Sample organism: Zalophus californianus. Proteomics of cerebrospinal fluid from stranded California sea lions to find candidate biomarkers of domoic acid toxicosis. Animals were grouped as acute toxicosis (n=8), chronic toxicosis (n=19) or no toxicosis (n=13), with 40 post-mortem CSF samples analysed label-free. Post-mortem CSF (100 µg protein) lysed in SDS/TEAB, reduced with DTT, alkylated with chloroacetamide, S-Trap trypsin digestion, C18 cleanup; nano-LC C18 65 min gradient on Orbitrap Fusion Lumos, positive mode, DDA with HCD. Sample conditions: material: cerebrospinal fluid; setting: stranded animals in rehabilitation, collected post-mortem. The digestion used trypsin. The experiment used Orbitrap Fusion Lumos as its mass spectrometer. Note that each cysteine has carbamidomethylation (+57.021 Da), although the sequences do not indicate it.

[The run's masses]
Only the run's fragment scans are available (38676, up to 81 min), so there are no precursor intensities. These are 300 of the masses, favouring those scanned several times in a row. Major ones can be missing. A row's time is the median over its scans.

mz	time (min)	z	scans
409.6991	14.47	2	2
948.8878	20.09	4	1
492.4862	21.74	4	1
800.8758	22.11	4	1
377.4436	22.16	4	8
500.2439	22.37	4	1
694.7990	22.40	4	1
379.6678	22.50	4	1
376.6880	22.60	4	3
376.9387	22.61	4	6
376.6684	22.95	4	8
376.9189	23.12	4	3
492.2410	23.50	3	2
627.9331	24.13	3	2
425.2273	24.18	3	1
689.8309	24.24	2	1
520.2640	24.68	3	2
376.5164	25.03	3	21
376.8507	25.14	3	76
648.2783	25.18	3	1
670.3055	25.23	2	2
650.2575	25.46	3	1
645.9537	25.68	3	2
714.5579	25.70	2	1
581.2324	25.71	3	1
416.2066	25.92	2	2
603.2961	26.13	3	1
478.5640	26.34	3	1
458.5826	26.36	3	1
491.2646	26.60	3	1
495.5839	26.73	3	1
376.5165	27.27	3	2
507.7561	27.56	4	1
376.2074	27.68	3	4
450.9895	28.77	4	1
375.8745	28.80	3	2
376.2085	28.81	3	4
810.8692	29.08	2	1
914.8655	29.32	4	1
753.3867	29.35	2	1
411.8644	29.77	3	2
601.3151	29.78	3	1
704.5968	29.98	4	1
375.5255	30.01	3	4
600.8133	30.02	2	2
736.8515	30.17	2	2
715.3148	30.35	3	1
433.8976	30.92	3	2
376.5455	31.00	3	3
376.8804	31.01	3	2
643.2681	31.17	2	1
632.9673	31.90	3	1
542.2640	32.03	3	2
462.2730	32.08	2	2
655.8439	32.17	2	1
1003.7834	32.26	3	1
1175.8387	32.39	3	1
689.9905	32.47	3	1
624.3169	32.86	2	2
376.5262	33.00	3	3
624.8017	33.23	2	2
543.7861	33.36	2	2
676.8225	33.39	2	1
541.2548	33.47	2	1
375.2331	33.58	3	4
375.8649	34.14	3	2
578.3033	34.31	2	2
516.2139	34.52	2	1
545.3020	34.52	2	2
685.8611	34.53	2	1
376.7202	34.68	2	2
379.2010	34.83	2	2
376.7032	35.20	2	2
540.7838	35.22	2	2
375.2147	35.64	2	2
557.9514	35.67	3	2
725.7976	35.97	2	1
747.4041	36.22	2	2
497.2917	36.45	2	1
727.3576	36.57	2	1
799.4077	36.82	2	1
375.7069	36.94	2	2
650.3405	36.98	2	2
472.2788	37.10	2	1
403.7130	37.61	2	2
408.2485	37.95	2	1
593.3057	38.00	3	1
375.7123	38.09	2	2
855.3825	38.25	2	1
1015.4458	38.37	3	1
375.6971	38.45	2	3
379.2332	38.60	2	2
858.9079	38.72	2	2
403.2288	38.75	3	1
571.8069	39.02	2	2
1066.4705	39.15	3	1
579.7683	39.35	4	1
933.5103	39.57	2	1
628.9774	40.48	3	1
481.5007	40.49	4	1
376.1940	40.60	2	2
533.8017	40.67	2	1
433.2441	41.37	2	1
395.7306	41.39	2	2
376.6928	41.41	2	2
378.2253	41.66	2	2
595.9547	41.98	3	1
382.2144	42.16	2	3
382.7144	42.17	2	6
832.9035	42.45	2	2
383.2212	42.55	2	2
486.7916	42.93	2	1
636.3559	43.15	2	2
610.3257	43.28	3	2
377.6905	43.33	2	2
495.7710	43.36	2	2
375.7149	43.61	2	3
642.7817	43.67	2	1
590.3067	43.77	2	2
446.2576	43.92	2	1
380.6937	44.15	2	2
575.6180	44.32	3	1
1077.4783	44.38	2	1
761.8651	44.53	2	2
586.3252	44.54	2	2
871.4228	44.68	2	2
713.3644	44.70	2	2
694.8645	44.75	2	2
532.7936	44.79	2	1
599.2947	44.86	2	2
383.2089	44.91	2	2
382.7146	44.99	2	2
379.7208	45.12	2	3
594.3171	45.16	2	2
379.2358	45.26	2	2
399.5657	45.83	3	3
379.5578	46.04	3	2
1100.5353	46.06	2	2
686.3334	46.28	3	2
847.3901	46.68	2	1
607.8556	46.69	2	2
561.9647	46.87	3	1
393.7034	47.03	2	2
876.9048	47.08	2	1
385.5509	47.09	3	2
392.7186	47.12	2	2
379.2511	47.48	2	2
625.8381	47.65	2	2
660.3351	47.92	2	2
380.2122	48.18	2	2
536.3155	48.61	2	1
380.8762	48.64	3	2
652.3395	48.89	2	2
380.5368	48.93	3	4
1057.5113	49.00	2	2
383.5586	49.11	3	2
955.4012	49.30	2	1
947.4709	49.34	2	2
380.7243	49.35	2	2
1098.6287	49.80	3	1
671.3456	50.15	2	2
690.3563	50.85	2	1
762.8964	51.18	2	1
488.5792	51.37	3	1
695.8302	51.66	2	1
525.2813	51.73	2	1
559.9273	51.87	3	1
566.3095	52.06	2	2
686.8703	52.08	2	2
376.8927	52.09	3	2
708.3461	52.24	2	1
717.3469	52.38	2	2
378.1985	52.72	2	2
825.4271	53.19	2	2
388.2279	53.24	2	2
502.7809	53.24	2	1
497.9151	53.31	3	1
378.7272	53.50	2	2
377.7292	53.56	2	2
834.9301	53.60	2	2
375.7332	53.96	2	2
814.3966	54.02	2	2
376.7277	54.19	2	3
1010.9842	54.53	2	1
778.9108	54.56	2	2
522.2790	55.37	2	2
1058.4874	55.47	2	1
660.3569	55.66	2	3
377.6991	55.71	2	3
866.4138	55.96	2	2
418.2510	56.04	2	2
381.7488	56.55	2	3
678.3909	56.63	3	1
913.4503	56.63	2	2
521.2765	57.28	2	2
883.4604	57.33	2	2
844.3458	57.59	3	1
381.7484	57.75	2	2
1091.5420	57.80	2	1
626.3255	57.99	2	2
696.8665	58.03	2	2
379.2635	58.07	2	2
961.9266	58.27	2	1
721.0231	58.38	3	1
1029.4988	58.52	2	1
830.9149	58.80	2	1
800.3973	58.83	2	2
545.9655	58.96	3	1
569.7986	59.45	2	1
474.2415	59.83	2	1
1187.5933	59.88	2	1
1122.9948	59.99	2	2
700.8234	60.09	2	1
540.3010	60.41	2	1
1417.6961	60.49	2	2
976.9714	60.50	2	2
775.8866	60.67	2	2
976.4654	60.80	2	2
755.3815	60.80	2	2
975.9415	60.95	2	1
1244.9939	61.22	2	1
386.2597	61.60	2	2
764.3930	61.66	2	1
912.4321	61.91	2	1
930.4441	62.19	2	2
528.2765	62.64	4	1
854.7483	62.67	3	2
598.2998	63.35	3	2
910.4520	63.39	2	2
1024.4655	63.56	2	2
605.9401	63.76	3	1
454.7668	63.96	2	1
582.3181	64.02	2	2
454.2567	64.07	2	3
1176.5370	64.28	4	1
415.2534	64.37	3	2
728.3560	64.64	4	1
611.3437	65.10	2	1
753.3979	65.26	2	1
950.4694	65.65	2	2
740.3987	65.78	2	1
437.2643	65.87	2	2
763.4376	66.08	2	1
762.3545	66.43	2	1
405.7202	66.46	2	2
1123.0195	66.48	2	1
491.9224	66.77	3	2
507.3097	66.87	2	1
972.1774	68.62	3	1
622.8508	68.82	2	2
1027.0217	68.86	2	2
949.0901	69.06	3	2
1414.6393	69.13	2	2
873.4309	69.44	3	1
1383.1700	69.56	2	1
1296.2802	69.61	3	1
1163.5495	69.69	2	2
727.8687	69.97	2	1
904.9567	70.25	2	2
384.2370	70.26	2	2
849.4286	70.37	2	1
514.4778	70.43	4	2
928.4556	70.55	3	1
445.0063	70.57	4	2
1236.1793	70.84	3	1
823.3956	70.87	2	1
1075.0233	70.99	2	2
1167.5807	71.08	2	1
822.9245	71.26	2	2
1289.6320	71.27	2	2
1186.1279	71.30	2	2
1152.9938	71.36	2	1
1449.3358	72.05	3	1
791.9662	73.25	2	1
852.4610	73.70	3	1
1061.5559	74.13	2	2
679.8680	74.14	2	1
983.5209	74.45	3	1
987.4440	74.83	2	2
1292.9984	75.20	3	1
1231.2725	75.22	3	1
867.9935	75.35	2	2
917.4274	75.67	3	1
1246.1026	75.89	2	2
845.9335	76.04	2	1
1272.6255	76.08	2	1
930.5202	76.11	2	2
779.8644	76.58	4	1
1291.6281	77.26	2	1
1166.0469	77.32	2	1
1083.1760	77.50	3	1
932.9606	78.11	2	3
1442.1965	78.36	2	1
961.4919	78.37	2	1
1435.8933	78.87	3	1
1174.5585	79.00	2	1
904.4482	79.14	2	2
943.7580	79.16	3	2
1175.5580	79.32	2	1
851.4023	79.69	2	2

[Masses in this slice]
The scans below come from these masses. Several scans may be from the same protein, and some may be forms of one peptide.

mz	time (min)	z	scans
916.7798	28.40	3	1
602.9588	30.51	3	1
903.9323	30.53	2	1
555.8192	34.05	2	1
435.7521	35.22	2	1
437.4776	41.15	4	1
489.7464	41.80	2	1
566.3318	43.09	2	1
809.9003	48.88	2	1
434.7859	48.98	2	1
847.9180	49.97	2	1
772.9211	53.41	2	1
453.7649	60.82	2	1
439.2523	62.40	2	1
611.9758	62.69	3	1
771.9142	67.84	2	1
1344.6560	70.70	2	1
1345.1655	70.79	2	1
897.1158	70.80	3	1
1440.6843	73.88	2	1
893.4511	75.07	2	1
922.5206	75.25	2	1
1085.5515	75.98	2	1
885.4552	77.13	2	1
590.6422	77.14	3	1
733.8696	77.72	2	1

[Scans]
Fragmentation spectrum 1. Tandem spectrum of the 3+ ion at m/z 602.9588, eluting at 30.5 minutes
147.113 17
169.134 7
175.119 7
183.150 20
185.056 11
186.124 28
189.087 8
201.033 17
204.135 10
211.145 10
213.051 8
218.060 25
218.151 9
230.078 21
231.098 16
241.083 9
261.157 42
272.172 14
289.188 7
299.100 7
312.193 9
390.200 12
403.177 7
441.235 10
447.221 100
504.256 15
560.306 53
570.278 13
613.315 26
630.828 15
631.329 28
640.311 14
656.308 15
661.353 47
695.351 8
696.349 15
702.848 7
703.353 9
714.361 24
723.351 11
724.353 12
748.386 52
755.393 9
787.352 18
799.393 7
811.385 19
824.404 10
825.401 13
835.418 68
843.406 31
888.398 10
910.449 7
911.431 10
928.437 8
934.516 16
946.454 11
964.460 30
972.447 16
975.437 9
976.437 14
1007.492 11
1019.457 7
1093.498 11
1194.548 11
Matches:
#1 GCGKPITEESSTLGEGGK [99%]
From: Neural cell adhesion molecule L1-like protein (CHL1, A0A6J2CCV9)
Marked peaks: y1 (147.113), y2 (204.135), y3 (261.157), y4 (390.200), y5 (447.221), y6 (560.306), y7 (661.353), y8 (748.386), y9 (835.418), y10 (964.460), y11 (1093.498), y12 (1194.548), y14 2+ (702.848), b2 (218.060), b4 (403.177), b6 (613.315), b7 (714.361), b8 (843.406), b9 (972.447), y2-H2O (186.124), y10-H2O (946.454), b7-H2O (696.349), b8-H2O (825.401), int(PI-CO) (183.150), int(ST) (189.087), int(PI) (211.145), int(TE) (231.098), int(PIT) (312.193), int(PITE) (441.235), int(PITEE) (570.278), y14 2+ iso1 (703.353)
Likely co-fragmented peptide: DNSTM[Oxidation]GYMAAK, charge 2, m/z 602.75; its peaks: y2 (218.151), b2 (230.078), y3 (289.188), y6 (640.311), y7 (787.352), y8 (888.398)

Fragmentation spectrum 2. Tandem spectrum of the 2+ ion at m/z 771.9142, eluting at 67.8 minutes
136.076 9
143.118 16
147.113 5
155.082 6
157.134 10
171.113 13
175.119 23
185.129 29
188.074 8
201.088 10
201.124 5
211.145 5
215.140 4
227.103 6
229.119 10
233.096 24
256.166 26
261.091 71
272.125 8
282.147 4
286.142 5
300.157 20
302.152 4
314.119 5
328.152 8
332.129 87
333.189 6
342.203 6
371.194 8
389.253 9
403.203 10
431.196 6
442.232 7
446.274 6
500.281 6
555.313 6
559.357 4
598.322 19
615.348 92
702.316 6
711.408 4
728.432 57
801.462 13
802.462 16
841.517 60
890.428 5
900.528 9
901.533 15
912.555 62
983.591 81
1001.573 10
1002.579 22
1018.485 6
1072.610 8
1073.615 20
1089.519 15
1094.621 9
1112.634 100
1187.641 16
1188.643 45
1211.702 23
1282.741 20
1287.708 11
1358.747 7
Matches:
#1 MEAVEAALLPETLR [99%]
From: Alpha-1-antichymotrypsin (SERPINA3, A0A6J2AZ20)
Marked peaks: y1 (175.119), y3 (389.253), y5 (615.348), y6 (728.432), y7 (841.517), y8 (912.555), y9 (983.591), y10 (1112.634), y11 (1211.702), y12 (1282.741), b2 (261.091), b3 (332.129), b4 (431.196), b7 (702.316), y4-H2O (500.281), y5-NH3 (598.322), y6-NH3 (711.408), y10-H2O (1094.621), b3-H2O (314.119), a2 (233.096), a4 (403.203), int(AV-CO) (143.118), int(AL-CO) (157.134), int(AV) (171.113), int(AL) (185.129), int(EA) (201.088), int(VE-CO) (201.124), int(LP) (211.145), int(TL) (215.140), int(PE) (227.103), int(VE) (229.119), int(AAL) (256.166), int(EAA) (272.125), int(EAV-H2O) (282.147), int(EAV) (300.157), int(PET) (328.152), int(AVEA) (371.194)

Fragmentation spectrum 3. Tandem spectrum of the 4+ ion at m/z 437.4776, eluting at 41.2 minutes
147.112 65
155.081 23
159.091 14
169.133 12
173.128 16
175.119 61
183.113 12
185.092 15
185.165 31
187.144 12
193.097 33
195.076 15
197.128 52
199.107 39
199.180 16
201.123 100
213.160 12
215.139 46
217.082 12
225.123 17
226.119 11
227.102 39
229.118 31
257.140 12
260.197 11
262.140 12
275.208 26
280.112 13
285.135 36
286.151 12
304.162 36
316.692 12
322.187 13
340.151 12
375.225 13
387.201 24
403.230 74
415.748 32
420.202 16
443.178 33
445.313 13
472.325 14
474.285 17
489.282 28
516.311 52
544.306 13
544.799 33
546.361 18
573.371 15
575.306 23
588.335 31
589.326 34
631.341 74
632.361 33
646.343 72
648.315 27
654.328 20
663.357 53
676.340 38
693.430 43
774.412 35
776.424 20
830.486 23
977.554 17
Matches:
#1 AGPETDAQFHFTGIKK [99%]
From: ATP synthase membrane subunit DAPIT, mitochondrial (ATP5MD, A0A6J2D7H7)
Marked peaks: y1 (147.112), y2 (275.208), y4 (445.313), y5 (546.361), y6 (693.430), y7 (830.486), y7 2+ (415.748), y8 (977.554), y8 2+ (489.282), y11 2+ (646.343), b3 (226.119), y9-H2O 2+ (544.306), y9-NH3 2+ (544.799), int(PETD) (443.178)

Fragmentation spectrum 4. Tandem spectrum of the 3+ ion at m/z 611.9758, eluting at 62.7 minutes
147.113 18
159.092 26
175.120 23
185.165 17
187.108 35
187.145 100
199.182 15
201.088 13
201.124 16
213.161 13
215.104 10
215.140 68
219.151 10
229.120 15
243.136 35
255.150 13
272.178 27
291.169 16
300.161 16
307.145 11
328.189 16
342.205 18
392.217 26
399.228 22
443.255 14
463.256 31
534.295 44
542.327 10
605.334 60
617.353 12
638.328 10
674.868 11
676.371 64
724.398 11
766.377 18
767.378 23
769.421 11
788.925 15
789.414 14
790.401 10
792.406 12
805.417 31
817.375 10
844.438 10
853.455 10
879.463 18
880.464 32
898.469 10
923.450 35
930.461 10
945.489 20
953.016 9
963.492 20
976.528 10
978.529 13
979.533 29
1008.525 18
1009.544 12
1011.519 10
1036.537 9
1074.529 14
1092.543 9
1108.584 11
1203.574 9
Matches:
#1 TLLDVAEEGTEAAAATGSK [99%]
From: Alpha-1-antichymotrypsin (SERPINA3, A0A6J2AZ20)
Marked peaks: y1 (147.113), y3 (291.169), y4 (392.217), y5 (463.256), y6 (534.295), y7 (605.334), y8 (676.371), y9 (805.417), y11 (963.492), y12 (1092.543), b2 (215.140), b4 (443.255), b5 (542.327), y11-H2O (945.489), y12-H2O (1074.529), y13-H2O (1203.574), b7-H2O (724.398), b8-H2O (853.455), b10-H2O (1011.519), a2 (187.145), int(VAE) (300.161), int(LDV) (328.189), int(LLD) (342.205), int(LDVA) (399.228)

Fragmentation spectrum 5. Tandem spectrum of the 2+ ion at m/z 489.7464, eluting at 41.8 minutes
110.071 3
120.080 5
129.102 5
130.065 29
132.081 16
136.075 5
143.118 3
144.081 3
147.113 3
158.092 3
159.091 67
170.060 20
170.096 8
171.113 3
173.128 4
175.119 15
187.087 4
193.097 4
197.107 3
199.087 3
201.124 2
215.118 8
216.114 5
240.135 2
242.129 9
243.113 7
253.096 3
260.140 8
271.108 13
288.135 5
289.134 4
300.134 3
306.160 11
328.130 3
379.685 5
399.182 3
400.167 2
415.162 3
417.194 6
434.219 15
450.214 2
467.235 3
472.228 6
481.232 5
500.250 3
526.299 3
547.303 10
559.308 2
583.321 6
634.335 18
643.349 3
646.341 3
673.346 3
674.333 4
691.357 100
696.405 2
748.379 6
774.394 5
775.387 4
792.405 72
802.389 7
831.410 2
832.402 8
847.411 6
Matches:
#1 WTGSLQMR [99%]
From: Alpha-1-antichymotrypsin (SERPINA3, A0A6J2AZ20)
Marked peaks: y1 (175.119), y2 (306.160), y3 (434.219), y4 (547.303), y5 (634.335), y6 (691.357), y7 (792.405), b2 (288.135), y1-NH3 (158.092), y2-NH3 (289.134), y3-NH3 (417.194), y6-H2O (673.346), y6-NH3 (674.333), y7-H2O (774.394), a2 (260.140), p-NH3 2+ (481.232), int(SL-CO) (173.128), int(SL) (201.124), imm(W) (159.091)

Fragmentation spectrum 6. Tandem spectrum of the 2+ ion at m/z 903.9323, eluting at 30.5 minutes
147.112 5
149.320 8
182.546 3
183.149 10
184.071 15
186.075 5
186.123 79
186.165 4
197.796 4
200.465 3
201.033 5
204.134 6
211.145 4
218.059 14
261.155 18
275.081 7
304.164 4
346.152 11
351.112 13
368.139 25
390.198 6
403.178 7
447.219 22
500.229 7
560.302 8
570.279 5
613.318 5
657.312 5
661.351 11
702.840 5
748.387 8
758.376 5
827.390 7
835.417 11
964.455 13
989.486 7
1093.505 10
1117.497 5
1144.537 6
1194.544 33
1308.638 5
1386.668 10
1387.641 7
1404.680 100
Same neutral mass as scan 1, in a different charge state and at about the same time. The peaks in common include scan 1's y6, y7, y8, y9, y10, y11, y12 and y14 2+.
Matches:
#1 GCGKPITEESSTLGEGGK [99%]
From: Neural cell adhesion molecule L1-like protein (CHL1, A0A6J2CCV9)
Marked peaks: y1 (147.112), y2 (204.134), y3 (261.155), y4 (390.198), y5 (447.219), y6 (560.302), y7 (661.351), y8 (748.387), y9 (835.417), y10 (964.455), y11 (1093.505), y12 (1194.544), y14 (1404.680), y14 2+ (702.840), b2 (218.059), b3 (275.081), b4 (403.178), b5 (500.229), b6 (613.318), y2-H2O (186.123), y14-H2O (1386.668), y14-NH3 (1387.641), y15-NH3 2+ (758.376), int(PI-CO) (183.149), int(PI) (211.145), int(CGK) (346.152), int(PITEE) (570.279), int(PITEES) (657.312)

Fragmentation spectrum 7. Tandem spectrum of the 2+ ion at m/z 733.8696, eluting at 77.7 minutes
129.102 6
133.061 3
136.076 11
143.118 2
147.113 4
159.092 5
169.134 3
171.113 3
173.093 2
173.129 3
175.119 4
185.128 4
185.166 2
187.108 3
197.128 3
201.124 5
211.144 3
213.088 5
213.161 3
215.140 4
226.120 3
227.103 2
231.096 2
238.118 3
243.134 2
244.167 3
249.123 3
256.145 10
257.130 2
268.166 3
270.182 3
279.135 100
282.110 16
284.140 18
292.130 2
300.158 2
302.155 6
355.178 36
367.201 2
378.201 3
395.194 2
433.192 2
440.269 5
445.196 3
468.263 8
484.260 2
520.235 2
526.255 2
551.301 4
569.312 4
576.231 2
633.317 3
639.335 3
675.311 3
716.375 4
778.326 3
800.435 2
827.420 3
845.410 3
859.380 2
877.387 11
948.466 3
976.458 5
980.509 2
Matches:
#1 VAMMSLEDVLVPY [99%]
From: Alpha-1-antichymotrypsin (SERPINA3, A0A6J2AZ20)
Marked peaks: y2 (279.135), y3 (378.201), b2 (171.113), b3 (302.155), b4 (433.192), b5 (520.235), b6 (633.317), b8 (877.387), b9 (976.458), b3-H2O (284.140), b8-H2O (859.380), a2 (143.118), a9 (948.466), int(VP-CO) (169.134), int(SL-CO) (173.129), int(VL-CO) (185.166), int(VP) (197.128), int(SL) (201.124), int(VL) (213.161), int(LE-CO) (215.140), int(LE) (243.134), int(SLED) (445.196), imm(Y) (136.076)

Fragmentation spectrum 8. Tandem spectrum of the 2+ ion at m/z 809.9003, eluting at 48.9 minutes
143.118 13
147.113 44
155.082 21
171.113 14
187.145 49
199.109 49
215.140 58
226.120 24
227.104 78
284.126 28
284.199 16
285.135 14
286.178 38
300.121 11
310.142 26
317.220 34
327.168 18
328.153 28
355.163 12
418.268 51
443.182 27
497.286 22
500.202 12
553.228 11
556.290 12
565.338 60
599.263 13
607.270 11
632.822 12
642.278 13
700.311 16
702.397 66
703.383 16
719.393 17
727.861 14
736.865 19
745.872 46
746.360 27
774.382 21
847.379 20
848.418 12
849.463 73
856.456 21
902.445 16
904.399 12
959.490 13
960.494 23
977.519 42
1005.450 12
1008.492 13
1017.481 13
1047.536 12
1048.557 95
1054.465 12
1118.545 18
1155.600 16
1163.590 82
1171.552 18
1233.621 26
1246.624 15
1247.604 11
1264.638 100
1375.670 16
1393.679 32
Against scan 3, the neutral mass is about 128.10 Da lighter. Recurring here: that scan's b3 and y1. Shifted by that mass: scan 3's y4 to 317.220 (y3 here), y5 to 418.268 (y4 here), y6 to 565.338 (y5 here), y7 to 702.397 (y6 here), y8 to 849.463 (y7 here).
Matches:
#1 AGPETDAQFHFTGIK [99%]
From: ATP synthase membrane subunit DAPIT, mitochondrial (ATP5MD, A0A6J2D7H7)
Marked peaks: y1 (147.113), y3 (317.220), y4 (418.268), y5 (565.338), y6 (702.397), y7 (849.463), y8 (977.519), y9 (1048.557), y10 (1163.590), y11 (1264.638), y11 2+ (632.822), y12 (1393.679), y13 2+ (745.872), y14 2+ (774.382), b3 (226.120), b4 (355.163), b7 (642.278), b10 (1054.465), y8-NH3 (960.494), y11-H2O (1246.624), y11-NH3 (1247.604), y12-H2O (1375.670), y13-H2O 2+ (736.865), b6-H2O (553.228), a4 (327.168), int(GI-CO) (143.118), int(GP) (155.082), int(GI) (171.113), int(PE-CO) (199.109), int(PE) (227.104), int(GPE) (284.126), int(FH) (285.135), int(PET-H2O) (310.142), int(PET) (328.153), int(PETD) (443.182)

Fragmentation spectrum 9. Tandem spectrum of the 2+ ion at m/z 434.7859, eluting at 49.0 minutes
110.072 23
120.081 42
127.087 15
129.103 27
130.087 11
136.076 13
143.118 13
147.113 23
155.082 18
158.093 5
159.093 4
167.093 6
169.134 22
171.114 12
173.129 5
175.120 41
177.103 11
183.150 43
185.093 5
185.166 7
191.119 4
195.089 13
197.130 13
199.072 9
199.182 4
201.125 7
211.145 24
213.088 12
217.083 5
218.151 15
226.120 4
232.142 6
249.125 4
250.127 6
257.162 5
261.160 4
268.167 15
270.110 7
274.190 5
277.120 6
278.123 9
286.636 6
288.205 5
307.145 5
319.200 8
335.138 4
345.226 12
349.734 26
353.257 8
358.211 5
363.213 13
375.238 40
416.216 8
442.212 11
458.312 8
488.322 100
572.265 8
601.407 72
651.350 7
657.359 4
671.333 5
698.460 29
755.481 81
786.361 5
Matches:
#1 IGPLITVR [99%]
From: Alpha-1-antichymotrypsin (SERPINA3, A0A6J2AZ20)
Marked peaks: y1 (175.120), y2 (274.190), y3 (375.238), y4 (488.322), y5 (601.407), y6 (698.460), y6 2+ (349.734), y7 (755.481), b2 (171.114), b3 (268.167), y1-NH3 (158.093), y2-NH3 (257.162), y3-NH3 (358.211), a2 (143.118), int(GP-CO) (127.087), int(GP) (155.082), int(TV-CO) (173.129), int(PL-CO) (183.150), int(TV) (201.125), int(PL) (211.145)

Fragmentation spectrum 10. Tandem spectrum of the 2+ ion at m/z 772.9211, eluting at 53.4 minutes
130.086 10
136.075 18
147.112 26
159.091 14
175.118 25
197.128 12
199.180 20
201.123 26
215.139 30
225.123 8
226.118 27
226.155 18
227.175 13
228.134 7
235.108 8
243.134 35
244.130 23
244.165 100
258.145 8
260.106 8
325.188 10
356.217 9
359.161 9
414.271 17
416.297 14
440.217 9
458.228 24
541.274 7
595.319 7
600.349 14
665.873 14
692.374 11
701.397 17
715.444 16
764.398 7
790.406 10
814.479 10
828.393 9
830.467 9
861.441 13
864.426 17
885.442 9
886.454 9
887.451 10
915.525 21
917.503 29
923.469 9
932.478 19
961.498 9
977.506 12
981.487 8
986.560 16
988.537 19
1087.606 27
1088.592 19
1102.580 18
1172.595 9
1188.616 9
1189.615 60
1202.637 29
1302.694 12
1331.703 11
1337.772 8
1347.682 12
Matches:
#1 VDKDTATLTWGLPK [99%]
From: Neural cell adhesion molecule L1-like protein (CHL1, A0A6J2CCV9)
Marked peaks: y1 (147.112), y2 (244.165), y4 (414.271), y5 (600.349), y6 (701.397), y7 (814.479), y8 (915.525), y9 (986.560), y10 (1087.606), y11 (1202.637), y12 2+ (665.873), b4 (458.228), y1-NH3 (130.086), y2-H2O (226.155), b3-H2O (325.188), b4-H2O (440.217), p-NH3 2+ (764.398), imm(W) (159.091)
Likely co-fragmented peptide: TPGTGSLAAAVETASGR, charge 2, m/z 773.40; its peaks: y1 (175.118), y8 (790.406), y9 (861.441), y10 (932.478), y13 (1189.615), y15 (1347.682)

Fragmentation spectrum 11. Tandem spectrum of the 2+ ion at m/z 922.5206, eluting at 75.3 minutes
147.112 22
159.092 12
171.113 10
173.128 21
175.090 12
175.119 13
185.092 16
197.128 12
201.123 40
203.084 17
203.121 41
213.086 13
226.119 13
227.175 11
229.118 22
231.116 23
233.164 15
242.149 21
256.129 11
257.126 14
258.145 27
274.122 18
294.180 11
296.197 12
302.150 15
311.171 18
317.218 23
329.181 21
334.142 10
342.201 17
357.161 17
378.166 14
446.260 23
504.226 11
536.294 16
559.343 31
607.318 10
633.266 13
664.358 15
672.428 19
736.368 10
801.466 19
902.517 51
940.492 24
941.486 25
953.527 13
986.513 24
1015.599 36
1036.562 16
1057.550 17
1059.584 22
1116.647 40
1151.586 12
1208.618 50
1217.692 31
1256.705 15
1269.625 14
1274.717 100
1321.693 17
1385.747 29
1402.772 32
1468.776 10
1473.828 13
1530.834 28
Matches:
#1 LSLGAQGTTLTEILEGLK [99%]
From: Alpha-1-antichymotrypsin (SERPINA3, A0A6J2AZ20)
Marked peaks: y1 (147.112), y3 (317.218), y4 (446.260), y5 (559.343), y6 (672.428), y7 (801.466), y8 (902.517), y9 (1015.599), y10 (1116.647), y11 (1217.692), y12 (1274.717), y13 (1402.772), y15 (1530.834), b2 (201.123), y12-H2O (1256.705), y13-NH3 (1385.747), b3-H2O (296.197), a2 (173.128), int(LG) (171.113), int(IL) (227.175), int(LGA) (242.149), int(GAQ) (257.126), int(SLG) (258.145), int(SLGA) (329.181)

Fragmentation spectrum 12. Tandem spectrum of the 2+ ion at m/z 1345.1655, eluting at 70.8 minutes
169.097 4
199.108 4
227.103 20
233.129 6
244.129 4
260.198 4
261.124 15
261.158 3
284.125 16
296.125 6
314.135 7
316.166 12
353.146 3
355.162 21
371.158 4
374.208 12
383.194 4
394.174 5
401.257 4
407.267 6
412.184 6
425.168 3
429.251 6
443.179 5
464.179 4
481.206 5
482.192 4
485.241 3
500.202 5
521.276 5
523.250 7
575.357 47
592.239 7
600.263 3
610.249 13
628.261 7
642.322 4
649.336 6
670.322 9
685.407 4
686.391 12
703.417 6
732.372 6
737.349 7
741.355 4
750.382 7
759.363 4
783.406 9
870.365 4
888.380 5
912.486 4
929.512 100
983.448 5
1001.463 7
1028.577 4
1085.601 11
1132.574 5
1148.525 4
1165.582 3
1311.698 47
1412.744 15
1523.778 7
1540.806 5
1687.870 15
Matches:
#1 GAGPESEPYIFQTPEGVPEQPAFLK with an M+1 precursor [99%]
From: Neural cell adhesion molecule L1-like protein (CHL1, A0A6J2CCV9)
Marked peaks: y2 (260.198), y3 (407.267), y5 (575.357), y6 (703.417), y8 (929.512), y9 (1028.577), y10 (1085.601), y12 (1311.698), y13 (1412.744), y14 (1540.806), y15 (1687.870), b5 (412.184), b7 (628.261), b9 (888.380), b10 (1001.463), b11 (1148.525), y6-NH3 (686.391), y8-NH3 (912.486), y14-NH3 (1523.778), b5-H2O (394.174), b6-H2O (481.206), b7-H2O (610.249), b9-H2O (870.365), b10-H2O (983.448), a7 (600.263), int(PA) (169.097), int(TP) (199.108), int(PE) (227.103), int(PY-CO) (233.129), int(PY) (261.124), int(IF) (261.158), int(GPE) (284.125), int(PES-H2O) (296.125), int(PES) (314.135), int(PAF) (316.166), int(PEQ) (355.162), int(GPES) (371.158), int(PYI) (374.208), int(PEGV) (383.194), int(PAFL) (429.251), int(PESE) (443.179), int(PYIF) (521.276), int(PEQPA) (523.250), int(PYIFQ) (649.336), int(PEQPAF) (670.322), int(PYIFQT) (750.382)

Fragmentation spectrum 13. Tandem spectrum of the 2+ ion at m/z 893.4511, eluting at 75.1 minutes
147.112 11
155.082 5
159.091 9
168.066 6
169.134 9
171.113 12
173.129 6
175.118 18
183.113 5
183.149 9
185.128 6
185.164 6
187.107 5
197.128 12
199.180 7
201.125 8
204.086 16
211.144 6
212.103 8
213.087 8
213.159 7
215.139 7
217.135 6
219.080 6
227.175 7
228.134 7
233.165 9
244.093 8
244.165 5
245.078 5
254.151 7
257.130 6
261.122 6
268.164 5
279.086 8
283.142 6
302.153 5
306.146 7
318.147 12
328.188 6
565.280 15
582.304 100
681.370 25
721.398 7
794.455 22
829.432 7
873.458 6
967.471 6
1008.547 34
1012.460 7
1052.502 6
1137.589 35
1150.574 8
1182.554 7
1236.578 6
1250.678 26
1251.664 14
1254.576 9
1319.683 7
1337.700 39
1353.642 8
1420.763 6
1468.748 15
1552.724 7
Matches:
#1 VAM[Oxidation]MSLEDVLVPYFR [98%]
From: Alpha-1-antichymotrypsin (SERPINA3, A0A6J2AZ20)
Marked peaks: y1 (175.118), y4 (582.304), y5 (681.370), y6 (794.455), y8 (1008.547), y9 (1137.589), y10 (1250.678), y11 (1337.700), y12 (1468.748), b2 (171.113), b3 (318.147), y4-NH3 (565.280), y11-H2O (1319.683), b3-CH4SO (254.151), int(VP-CO) (169.134), int(SL-CO) (173.129), int(SL-H2O) (183.113), int(VL-CO) (185.164), int(VP) (197.128), int(SL) (201.125), int(VL) (213.159), int(AM[Oxidation]) (219.080), int(ED) (245.078), int(PY) (261.122), int(DVL) (328.188)

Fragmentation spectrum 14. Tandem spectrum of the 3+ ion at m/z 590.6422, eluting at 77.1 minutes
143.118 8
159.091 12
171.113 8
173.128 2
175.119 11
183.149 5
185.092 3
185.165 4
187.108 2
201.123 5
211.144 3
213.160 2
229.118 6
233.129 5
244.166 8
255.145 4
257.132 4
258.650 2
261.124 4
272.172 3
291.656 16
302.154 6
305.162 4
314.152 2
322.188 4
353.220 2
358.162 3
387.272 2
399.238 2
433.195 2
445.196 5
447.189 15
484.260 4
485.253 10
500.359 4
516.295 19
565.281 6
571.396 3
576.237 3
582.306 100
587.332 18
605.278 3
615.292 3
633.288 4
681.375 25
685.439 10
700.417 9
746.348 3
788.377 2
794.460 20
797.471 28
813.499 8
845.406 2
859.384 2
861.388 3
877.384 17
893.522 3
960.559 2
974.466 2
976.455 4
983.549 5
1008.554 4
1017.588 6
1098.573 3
Compared with scan 13, this peptide measures about 15.98 Da lighter. The peaks in common include scan 13's b2, y1, y4, y5, y6 and y8.
Matches:
#1 VAMMSLEDVLVPYFR [90%]
From: Alpha-1-antichymotrypsin (SERPINA3, A0A6J2AZ20)
Marked peaks: y1 (175.119), y2 (322.188), y3 (485.253), y4 (582.306), y4 2+ (291.656), y5 (681.375), y6 (794.460), y7 (893.522), y8 (1008.554), b2 (171.113), b3 (302.154), b4 (433.195), b8 (877.384), b9 (976.455), y2-NH3 (305.162), y4-NH3 (565.281), b6-H2O (615.292), a2 (143.118), int(SL-CO) (173.128), int(VL-CO) (185.165), int(SL) (201.123), int(VL) (213.160), int(PY-CO) (233.129), int(PY) (261.124), int(LED) (358.162), int(SLED) (445.196)
Likely co-fragmented peptide: IDIPSFDWPIAPFPR, charge 3, m/z 590.98; its peaks: b2 (229.118), y2 (272.172), y4 (516.295), y5 (587.332), y6 (700.417), y7 (797.471), b8 (974.466), y8 (983.549), y9 (1098.573)

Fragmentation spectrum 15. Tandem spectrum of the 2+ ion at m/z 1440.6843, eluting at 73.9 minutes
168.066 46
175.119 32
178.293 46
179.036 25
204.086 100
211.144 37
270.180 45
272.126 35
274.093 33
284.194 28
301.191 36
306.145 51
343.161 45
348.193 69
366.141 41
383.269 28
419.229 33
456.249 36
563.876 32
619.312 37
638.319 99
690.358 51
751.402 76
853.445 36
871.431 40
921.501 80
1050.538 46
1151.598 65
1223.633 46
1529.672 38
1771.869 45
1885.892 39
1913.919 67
Matches:
#1 ALYAAEAFSANFQ[Deamidated]DSAATEGLINDYVK [55%]
#2 ALYAAEAFSAN[Deamidated]FQDSAATEGLINDYVK [35%]
From: Alpha-1-antichymotrypsin (SERPINA3, A0A6J2AZ20)
Marked peaks (top candidate): y5 (638.319), y6 (751.402), y8 (921.501), y9 (1050.538), y10 (1151.598), y16 (1771.869), y17 (1885.892), b3 (348.193), b4 (419.229), b6 (619.312), b7 (690.358), int(AAE) (272.126), int(YAA) (306.145), int(IND) (343.161), int(LIND) (456.249)

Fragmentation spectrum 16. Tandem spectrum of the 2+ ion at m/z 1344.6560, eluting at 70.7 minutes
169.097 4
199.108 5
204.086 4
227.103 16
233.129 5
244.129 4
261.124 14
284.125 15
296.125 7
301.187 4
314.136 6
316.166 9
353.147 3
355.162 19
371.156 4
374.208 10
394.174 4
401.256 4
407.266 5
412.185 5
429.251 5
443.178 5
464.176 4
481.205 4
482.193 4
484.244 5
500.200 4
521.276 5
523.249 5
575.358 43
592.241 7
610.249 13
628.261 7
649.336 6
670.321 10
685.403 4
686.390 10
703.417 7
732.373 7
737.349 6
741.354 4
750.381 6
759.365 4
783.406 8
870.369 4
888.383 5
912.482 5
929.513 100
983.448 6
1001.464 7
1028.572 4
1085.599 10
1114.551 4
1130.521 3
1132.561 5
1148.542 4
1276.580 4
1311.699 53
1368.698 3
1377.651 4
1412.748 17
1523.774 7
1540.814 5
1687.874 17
Matches:
#1 GAGPESEPYIFQTPEGVPEQPAFLK [90%]
From: Neural cell adhesion molecule L1-like protein (CHL1, A0A6J2CCV9)
Marked peaks: y3 (407.266), y5 (575.358), y6 (703.417), y8 (929.513), y9 (1028.572), y10 (1085.599), y12 (1311.699), y13 (1412.748), y14 (1540.814), y15 (1687.874), b5 (412.185), b7 (628.261), b9 (888.383), b10 (1001.464), b11 (1148.542), b12 (1276.580), b13 (1377.651), y6-NH3 (686.390), y8-NH3 (912.482), y14-NH3 (1523.774), b5-H2O (394.174), b6-H2O (481.205), b7-H2O (610.249), b9-H2O (870.369), b10-H2O (983.448), b11-H2O (1130.521), int(PA) (169.097), int(TP) (199.108), int(PE) (227.103), int(PY-CO) (233.129), int(PY) (261.124), int(GPE) (284.125), int(PES-H2O) (296.125), int(PES) (314.136), int(PAF) (316.166), int(PEQ) (355.162), int(GPES) (371.156), int(PYI) (374.208), int(PAFL) (429.251), int(PESE) (443.178), int(PYIF) (521.276), int(PYIFQ) (649.336), int(PEQPAF) (670.321), int(PYIFQT) (750.381)

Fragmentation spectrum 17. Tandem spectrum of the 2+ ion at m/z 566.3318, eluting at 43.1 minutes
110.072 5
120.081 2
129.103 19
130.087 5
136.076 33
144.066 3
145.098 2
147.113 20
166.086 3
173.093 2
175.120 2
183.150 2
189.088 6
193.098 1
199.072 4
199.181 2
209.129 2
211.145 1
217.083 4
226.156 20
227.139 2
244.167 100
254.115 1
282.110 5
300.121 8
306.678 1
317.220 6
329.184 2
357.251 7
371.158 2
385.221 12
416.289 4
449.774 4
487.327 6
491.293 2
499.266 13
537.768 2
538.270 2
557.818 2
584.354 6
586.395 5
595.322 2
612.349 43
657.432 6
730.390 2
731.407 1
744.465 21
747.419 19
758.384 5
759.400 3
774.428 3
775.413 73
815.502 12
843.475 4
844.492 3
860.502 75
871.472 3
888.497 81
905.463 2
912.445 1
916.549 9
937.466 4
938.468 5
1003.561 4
Matches:
#1 RIDNLYLPK [99%]
From: Alpha-1-antichymotrypsin (SERPINA3, A0A6J2AZ20)
Marked peaks: y1 (147.113), y2 (244.167), y3 (357.251), b3 (385.221), b4 (499.266), b5 (612.349), b5 2+ (306.678), b6 (775.413), b7 (888.497), y1-H2O (129.103), y1-NH3 (130.087), y2-H2O (226.156), y2-NH3 (227.139), b5-NH3 (595.322), b6-NH3 (758.384), b7-NH3 (871.472), a5 (584.354), a6 (747.419), a7 (860.502), p-NH3 2+ (557.818), int(LP-CO) (183.150), int(LP) (211.145), imm(Y) (136.076)

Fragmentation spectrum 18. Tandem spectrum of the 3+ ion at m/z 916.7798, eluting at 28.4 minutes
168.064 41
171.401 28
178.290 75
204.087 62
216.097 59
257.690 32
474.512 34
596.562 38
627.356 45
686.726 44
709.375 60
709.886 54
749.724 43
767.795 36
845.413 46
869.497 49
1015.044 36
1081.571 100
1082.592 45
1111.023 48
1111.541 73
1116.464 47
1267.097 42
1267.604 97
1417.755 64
Matches:
#1 SQPSQPSDHHETPPAAPDKNPQNIR [90%]
From: Neural cell adhesion molecule L1-like protein (CHL1, A0A6J2CCV9)
Marked peaks: y5 (627.356), y7 (869.497), y9 (1081.571), y13 (1417.755), y13 2+ (709.375), y20 2+ (1111.023), y23 2+ (1267.097), b2 (216.097), y23 2+ iso1 (1267.604)

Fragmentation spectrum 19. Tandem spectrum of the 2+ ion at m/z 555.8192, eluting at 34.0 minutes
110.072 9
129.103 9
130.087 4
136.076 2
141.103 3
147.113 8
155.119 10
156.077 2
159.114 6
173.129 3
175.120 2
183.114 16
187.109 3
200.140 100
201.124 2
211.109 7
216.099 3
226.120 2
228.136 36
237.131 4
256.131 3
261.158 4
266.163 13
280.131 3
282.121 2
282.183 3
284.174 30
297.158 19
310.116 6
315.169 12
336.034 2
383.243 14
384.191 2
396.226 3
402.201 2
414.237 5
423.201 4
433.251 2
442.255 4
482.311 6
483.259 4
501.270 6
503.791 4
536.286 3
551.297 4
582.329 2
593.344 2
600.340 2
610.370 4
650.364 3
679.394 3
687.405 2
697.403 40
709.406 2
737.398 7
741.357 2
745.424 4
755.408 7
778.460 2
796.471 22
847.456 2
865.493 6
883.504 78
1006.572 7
Matches:
#1 NLSVSQVVHK [99%]
From: Alpha-1-antichymotrypsin (SERPINA3, A0A6J2AZ20)
Marked peaks: y1 (147.113), y2 (284.174), y3 (383.243), y4 (482.311), y5 (610.370), y6 (697.403), y7 (796.471), y8 (883.504), y8 2+ (442.255), b2 (228.136), b3 (315.169), b4 (414.237), b5 (501.270), y1-H2O (129.103), y1-NH3 (130.087), y2-H2O (266.163), y5-NH3 (593.344), y6-H2O (679.394), y7-H2O (778.460), y8-H2O (865.493), y8-H2O 2+ (433.251), b2-NH3 (211.109), b3-H2O (297.158), b4-H2O (396.226), b5-H2O (483.259), a2 (200.140), int(SV-CO) (159.114), int(LS-CO) (173.129), int(LS-H2O) (183.114), int(SV) (187.109), int(LS) (201.124), int(SQ) (216.099), int(SVSQ) (402.201), imm(H) (110.072)

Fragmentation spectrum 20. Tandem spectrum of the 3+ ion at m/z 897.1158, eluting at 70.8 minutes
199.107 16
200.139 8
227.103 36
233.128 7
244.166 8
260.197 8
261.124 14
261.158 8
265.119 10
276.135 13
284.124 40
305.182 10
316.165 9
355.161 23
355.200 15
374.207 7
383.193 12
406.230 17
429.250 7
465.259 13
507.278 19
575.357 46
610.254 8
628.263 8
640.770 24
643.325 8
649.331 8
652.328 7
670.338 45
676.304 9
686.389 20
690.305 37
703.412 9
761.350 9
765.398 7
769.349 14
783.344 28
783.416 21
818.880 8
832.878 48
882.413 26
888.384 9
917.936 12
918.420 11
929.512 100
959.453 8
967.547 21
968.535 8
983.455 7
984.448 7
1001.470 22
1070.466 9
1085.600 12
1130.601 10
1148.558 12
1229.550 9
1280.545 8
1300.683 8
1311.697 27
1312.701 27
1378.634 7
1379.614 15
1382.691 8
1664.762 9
Matches:
#1 GAGPESEPYIFQTPEGVPEQPAFLK with an M+1 precursor [90%]
From: Neural cell adhesion molecule L1-like protein (CHL1, A0A6J2CCV9)
Marked peaks: y2 (260.197), y5 (575.357), y6 (703.412), y8 (929.512), y8 2+ (465.259), y10 (1085.600), y12 (1311.697), b7 (628.263), b9 (888.384), y6-NH3 (686.389), b7-H2O (610.254), b10-H2O (983.455), int(GPE) (284.124), int(PAF) (316.165), int(PEQ) (355.161), int(PYI) (374.207), int(PEGV) (383.193), int(PAFL) (429.250), int(PYIFQ) (649.331), y12 iso1 (1312.701)

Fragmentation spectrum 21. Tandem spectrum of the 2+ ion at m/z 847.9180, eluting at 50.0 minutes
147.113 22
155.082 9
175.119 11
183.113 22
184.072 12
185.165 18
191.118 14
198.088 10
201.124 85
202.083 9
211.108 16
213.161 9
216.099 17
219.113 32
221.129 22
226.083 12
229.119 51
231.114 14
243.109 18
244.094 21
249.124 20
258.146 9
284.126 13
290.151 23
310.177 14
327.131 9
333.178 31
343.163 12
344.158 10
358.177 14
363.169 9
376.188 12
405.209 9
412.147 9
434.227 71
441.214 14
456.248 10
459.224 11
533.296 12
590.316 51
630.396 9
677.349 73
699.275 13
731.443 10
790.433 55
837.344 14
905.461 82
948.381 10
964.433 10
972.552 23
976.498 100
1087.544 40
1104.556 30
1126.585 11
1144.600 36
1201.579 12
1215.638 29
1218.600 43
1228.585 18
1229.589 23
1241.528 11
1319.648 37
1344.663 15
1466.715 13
Matches:
#1 EVFTNQADLSGVTGEK [99%]
From: Alpha-1-antichymotrypsin (SERPINA3, A0A6J2AZ20)
Marked peaks: y1 (147.113), y3 (333.178), y4 (434.227), y5 (533.296), y6 (590.316), y7 (677.349), y8 (790.433), y9 (905.461), y10 (976.498), y11 (1104.556), y12 (1218.600), y13 (1319.648), y14 (1466.715), b2 (229.119), b3 (376.188), y2-H2O (258.146), y12-NH3 (1201.579), b2-H2O (211.108), b3-H2O (358.177), b4-H2O (459.224), a2 (201.124), int(TN-H2O) (198.088), int(TN) (216.099), int(FT-CO) (221.129), int(FT-H2O) (231.114), int(NQ) (243.109), int(FT) (249.124), int(TNQ) (344.158), int(FTN) (363.169)

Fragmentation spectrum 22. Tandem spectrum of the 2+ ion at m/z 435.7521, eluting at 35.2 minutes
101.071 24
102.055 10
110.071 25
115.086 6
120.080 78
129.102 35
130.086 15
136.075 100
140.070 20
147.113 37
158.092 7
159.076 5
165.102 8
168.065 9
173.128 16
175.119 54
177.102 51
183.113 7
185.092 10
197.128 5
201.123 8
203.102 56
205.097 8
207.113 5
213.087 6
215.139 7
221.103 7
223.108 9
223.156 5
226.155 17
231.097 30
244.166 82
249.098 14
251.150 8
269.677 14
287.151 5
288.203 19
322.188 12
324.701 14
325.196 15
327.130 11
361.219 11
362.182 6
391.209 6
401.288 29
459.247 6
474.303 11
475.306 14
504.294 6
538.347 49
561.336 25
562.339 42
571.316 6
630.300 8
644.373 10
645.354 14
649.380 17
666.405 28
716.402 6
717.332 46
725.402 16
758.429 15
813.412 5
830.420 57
Matches:
#1 GFQHLLR [98%]
From: Alpha-1-antichymotrypsin (SERPINA3, A0A6J2AZ20)
Marked peaks: y1 (175.119), y2 (288.203), y3 (401.288), y4 (538.347), y4 2+ (269.677), y5 (666.405), b2 (205.097), y1-NH3 (158.092), y5-NH3 (649.380), y5-NH3 2+ (325.196), a2 (177.102), imm(Q) (101.071), imm(H) (110.071), imm(F) (120.080)

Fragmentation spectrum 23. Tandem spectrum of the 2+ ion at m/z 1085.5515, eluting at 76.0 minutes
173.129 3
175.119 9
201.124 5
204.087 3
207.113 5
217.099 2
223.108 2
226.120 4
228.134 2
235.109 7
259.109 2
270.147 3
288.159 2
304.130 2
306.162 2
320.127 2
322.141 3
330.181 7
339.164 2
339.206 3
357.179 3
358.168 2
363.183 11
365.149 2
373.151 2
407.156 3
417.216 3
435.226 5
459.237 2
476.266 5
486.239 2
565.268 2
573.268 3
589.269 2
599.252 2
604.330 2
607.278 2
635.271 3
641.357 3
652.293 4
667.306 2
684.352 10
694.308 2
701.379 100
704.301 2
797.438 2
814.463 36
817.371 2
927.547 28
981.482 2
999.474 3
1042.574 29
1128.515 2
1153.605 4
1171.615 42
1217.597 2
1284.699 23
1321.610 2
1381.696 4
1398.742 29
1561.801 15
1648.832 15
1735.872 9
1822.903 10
Matches:
#1 FSISSSYNLEDILPQLGMR [99%]
From: Alpha-1-antichymotrypsin (SERPINA3, A0A6J2AZ20)
Marked peaks: y1 (175.119), y2 (306.162), y3 (363.183), y4 (476.266), y5 (604.330), y6 (701.379), y7 (814.463), y8 (927.547), y9 (1042.574), y10 (1171.615), y11 (1284.699), y12 (1398.742), y13 (1561.801), y14 (1648.832), y15 (1735.872), y16 (1822.903), b2 (235.109), b4 (435.226), b9 (999.474), b10 (1128.515), y4-NH3 (459.237), y6-NH3 (684.352), y7-NH3 (797.438), y10-H2O (1153.605), b2-H2O (217.099), b3-H2O (330.181), b4-H2O (417.216), a2 (207.113), int(SI-CO) (173.129), int(SI) (201.124), int(PQ) (226.120), int(NL) (228.134), int(NLE-H2O) (339.164), int(LPQ) (339.206), int(NLE) (357.179), int(SYN) (365.149)

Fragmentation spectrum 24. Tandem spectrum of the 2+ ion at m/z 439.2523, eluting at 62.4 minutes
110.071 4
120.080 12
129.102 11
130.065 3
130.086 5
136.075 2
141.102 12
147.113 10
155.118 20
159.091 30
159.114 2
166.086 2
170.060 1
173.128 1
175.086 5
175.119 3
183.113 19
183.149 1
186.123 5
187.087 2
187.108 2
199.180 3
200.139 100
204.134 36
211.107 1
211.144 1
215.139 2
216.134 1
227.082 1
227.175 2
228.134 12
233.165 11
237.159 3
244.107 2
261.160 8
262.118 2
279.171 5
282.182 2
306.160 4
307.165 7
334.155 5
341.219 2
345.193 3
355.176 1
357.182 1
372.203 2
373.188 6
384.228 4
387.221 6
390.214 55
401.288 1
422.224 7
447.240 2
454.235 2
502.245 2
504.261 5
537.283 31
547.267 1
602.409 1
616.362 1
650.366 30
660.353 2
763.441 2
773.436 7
Matches:
#1 NILFWGK [99%]
From: Alpha-1-antichymotrypsin (SERPINA3, A0A6J2AZ20)
Marked peaks: y1 (147.113), y2 (204.134), y3 (390.214), y4 (537.283), y5 (650.366), b2 (228.134), b3 (341.219), y1-H2O (129.102), y1-NH3 (130.086), y2-H2O (186.123), y2-NH3 (187.108), y3-H2O (372.203), y3-NH3 (373.188), b2-NH3 (211.107), a2 (200.139), int(IL-CO) (199.180), int(IL) (227.175), int(LF-CO) (233.165), int(WG) (244.107), int(LF) (261.160), int(FW-CO) (306.160), int(FW) (334.155), int(LFW) (447.240), int(LFWG) (504.261), imm(F) (120.080), imm(W) (159.091)

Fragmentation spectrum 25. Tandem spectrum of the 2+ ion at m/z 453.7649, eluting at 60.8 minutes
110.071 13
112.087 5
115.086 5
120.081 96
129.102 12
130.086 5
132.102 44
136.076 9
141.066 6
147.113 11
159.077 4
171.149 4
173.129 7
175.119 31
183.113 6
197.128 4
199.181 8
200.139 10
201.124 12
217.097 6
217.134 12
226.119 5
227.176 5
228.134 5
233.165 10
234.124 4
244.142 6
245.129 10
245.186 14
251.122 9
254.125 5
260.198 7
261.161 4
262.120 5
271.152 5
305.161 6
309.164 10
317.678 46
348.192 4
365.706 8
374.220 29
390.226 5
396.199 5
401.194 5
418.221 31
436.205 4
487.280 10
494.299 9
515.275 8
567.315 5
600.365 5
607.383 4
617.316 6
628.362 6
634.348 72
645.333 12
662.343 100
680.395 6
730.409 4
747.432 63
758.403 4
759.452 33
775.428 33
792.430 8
Matches:
#1 FNRPFLL [99%]
From: Alpha-1-antichymotrypsin (SERPINA3, A0A6J2AZ20)
Marked peaks: y1 (132.102), y2 (245.186), y6 (759.452), b2 (262.120), b3 (418.221), b4 (515.275), b5 (662.343), b6 (775.428), y2-H2O (227.176), b3-NH3 (401.194), b6-NH3 (758.403), a2 (234.124), a3 (390.226), a4 (487.280), a5 (634.348), a6 (747.432), int(PF-CO) (217.134), int(FL-CO) (233.165), int(PF) (245.129), int(FL) (261.161), int(NR) (271.152), imm(R-NH3) (112.087), imm(F) (120.081)

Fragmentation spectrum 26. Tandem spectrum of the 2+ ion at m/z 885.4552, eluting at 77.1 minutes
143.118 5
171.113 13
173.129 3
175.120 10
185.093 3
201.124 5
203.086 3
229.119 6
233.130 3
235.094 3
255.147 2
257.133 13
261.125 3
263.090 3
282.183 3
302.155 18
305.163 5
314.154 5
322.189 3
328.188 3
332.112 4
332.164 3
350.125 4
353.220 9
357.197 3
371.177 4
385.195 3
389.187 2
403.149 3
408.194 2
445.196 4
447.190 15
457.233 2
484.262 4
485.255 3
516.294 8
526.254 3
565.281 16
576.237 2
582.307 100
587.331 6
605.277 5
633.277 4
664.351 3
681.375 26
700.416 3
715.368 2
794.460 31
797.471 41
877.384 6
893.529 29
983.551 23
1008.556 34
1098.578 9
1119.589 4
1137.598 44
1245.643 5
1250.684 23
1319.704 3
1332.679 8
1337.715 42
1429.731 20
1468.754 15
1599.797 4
The same neutral mass as scan 14, at another charge and at about the same time. Shared peaks include that scan's y1, y2, y3, y4, y5, y6, y7 and y8.
Matches:
#1 VAMMSLEDVLVPYFR [99%]
From: Alpha-1-antichymotrypsin (SERPINA3, A0A6J2AZ20)
Marked peaks: y1 (175.120), y2 (322.189), y3 (485.255), y4 (582.307), y5 (681.375), y6 (794.460), y7 (893.529), y8 (1008.556), y9 (1137.598), y10 (1250.684), y11 (1337.715), y12 (1468.754), y13 (1599.797), b2 (171.113), b3 (302.155), b8 (877.384), y2-NH3 (305.163), y4-NH3 (565.281), y5-NH3 (664.351), y9-H2O (1119.589), y11-H2O (1319.704), a2 (143.118), int(SL-CO) (173.129), int(SL) (201.124), int(AM) (203.086), int(PY-CO) (233.130), int(MM-CO) (235.094), int(PY) (261.125), int(MM) (263.090), int(MSL-H2O) (314.154), int(DVL) (328.188), int(MMS-H2O) (332.112), int(MSL) (332.164), int(MMS) (350.125), int(PYF) (408.194), int(SLED) (445.196), int(LEDV) (457.233)
Likely co-fragmented peptide: IDIPSFDWPIAPFPR, charge 2, m/z 885.97; its peaks: b2 (229.119), y4 (516.294), y5 (587.331), y6 (700.416), y7 (797.471), y8 (983.551), y9 (1098.578), y10 (1245.643), y11 (1332.679), y12 (1429.731)

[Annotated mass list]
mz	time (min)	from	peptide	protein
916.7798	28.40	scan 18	SQPSQPSDHHETPPAAPDKNPQNIR	CHL1
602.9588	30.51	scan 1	GCGKPITEESSTLGEGGK	CHL1
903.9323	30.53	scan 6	GCGKPITEESSTLGEGGK	CHL1
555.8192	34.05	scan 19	NLSVSQVVHK	SERPINA3
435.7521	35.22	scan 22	GFQHLLR	SERPINA3
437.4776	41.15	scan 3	AGPETDAQFHFTGIKK	ATP5MD
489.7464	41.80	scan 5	WTGSLQMR	SERPINA3
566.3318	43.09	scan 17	RIDNLYLPK	SERPINA3
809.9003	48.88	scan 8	AGPETDAQFHFTGIK	ATP5MD
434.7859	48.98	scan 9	IGPLITVR	SERPINA3
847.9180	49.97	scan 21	EVFTNQADLSGVTGEK	SERPINA3
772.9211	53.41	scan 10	VDKDTATLTWGLPK	CHL1
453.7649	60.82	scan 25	FNRPFLL	SERPINA3
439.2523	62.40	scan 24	NILFWGK	SERPINA3
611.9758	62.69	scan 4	TLLDVAEEGTEAAAATGSK	SERPINA3
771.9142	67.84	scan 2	MEAVEAALLPETLR	SERPINA3
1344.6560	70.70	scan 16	GAGPESEPYIFQTPEGVPEQPAFLK	CHL1
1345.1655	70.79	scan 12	GAGPESEPYIFQTPEGVPEQPAFLK with an M+1 precursor	CHL1
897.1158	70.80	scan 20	GAGPESEPYIFQTPEGVPEQPAFLK with an M+1 precursor	CHL1
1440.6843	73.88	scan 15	ALYAAEAFSANFQ[Deamidated]DSAATEGLINDYVK (uncertain)	SERPINA3
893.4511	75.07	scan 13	VAM[Oxidation]MSLEDVLVPYFR	SERPINA3
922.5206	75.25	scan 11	LSLGAQGTTLTEILEGLK	SERPINA3
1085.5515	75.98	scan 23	FSISSSYNLEDILPQLGMR	SERPINA3
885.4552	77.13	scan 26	VAMMSLEDVLVPYFR	SERPINA3
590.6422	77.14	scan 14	VAMMSLEDVLVPYFR	SERPINA3
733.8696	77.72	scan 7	VAMMSLEDVLVPY	SERPINA3

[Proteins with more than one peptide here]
- Scans 1, 6, 10, 12, 16, 18 and 20: 4 peptides of Neural cell adhesion molecule L1-like protein (CHL1, A0A6J2CCV9). These scans cover residues 711-735, 915-939, 943-956 and 1016-1033 of its 1225 residues.
- Scans 2, 4, 5, 7, 9, 11, 13, 14, 15, 17, 19, 21, 22, 23, 24, 25 and 26: 15 peptides of Alpha-1-antichymotrypsin (SERPINA3, A0A6J2AZ20). These scans cover residues 85-102, 116-122, 157-183, 239-253, 282-295, 297-377, 385-399 and 408-414 of its 421 residues.
- Scans 3 and 8: 2 peptides of ATP synthase membrane subunit DAPIT, mitochondrial (ATP5MD, A0A6J2D7H7). These scans cover residues 2-17 of its 58 residues.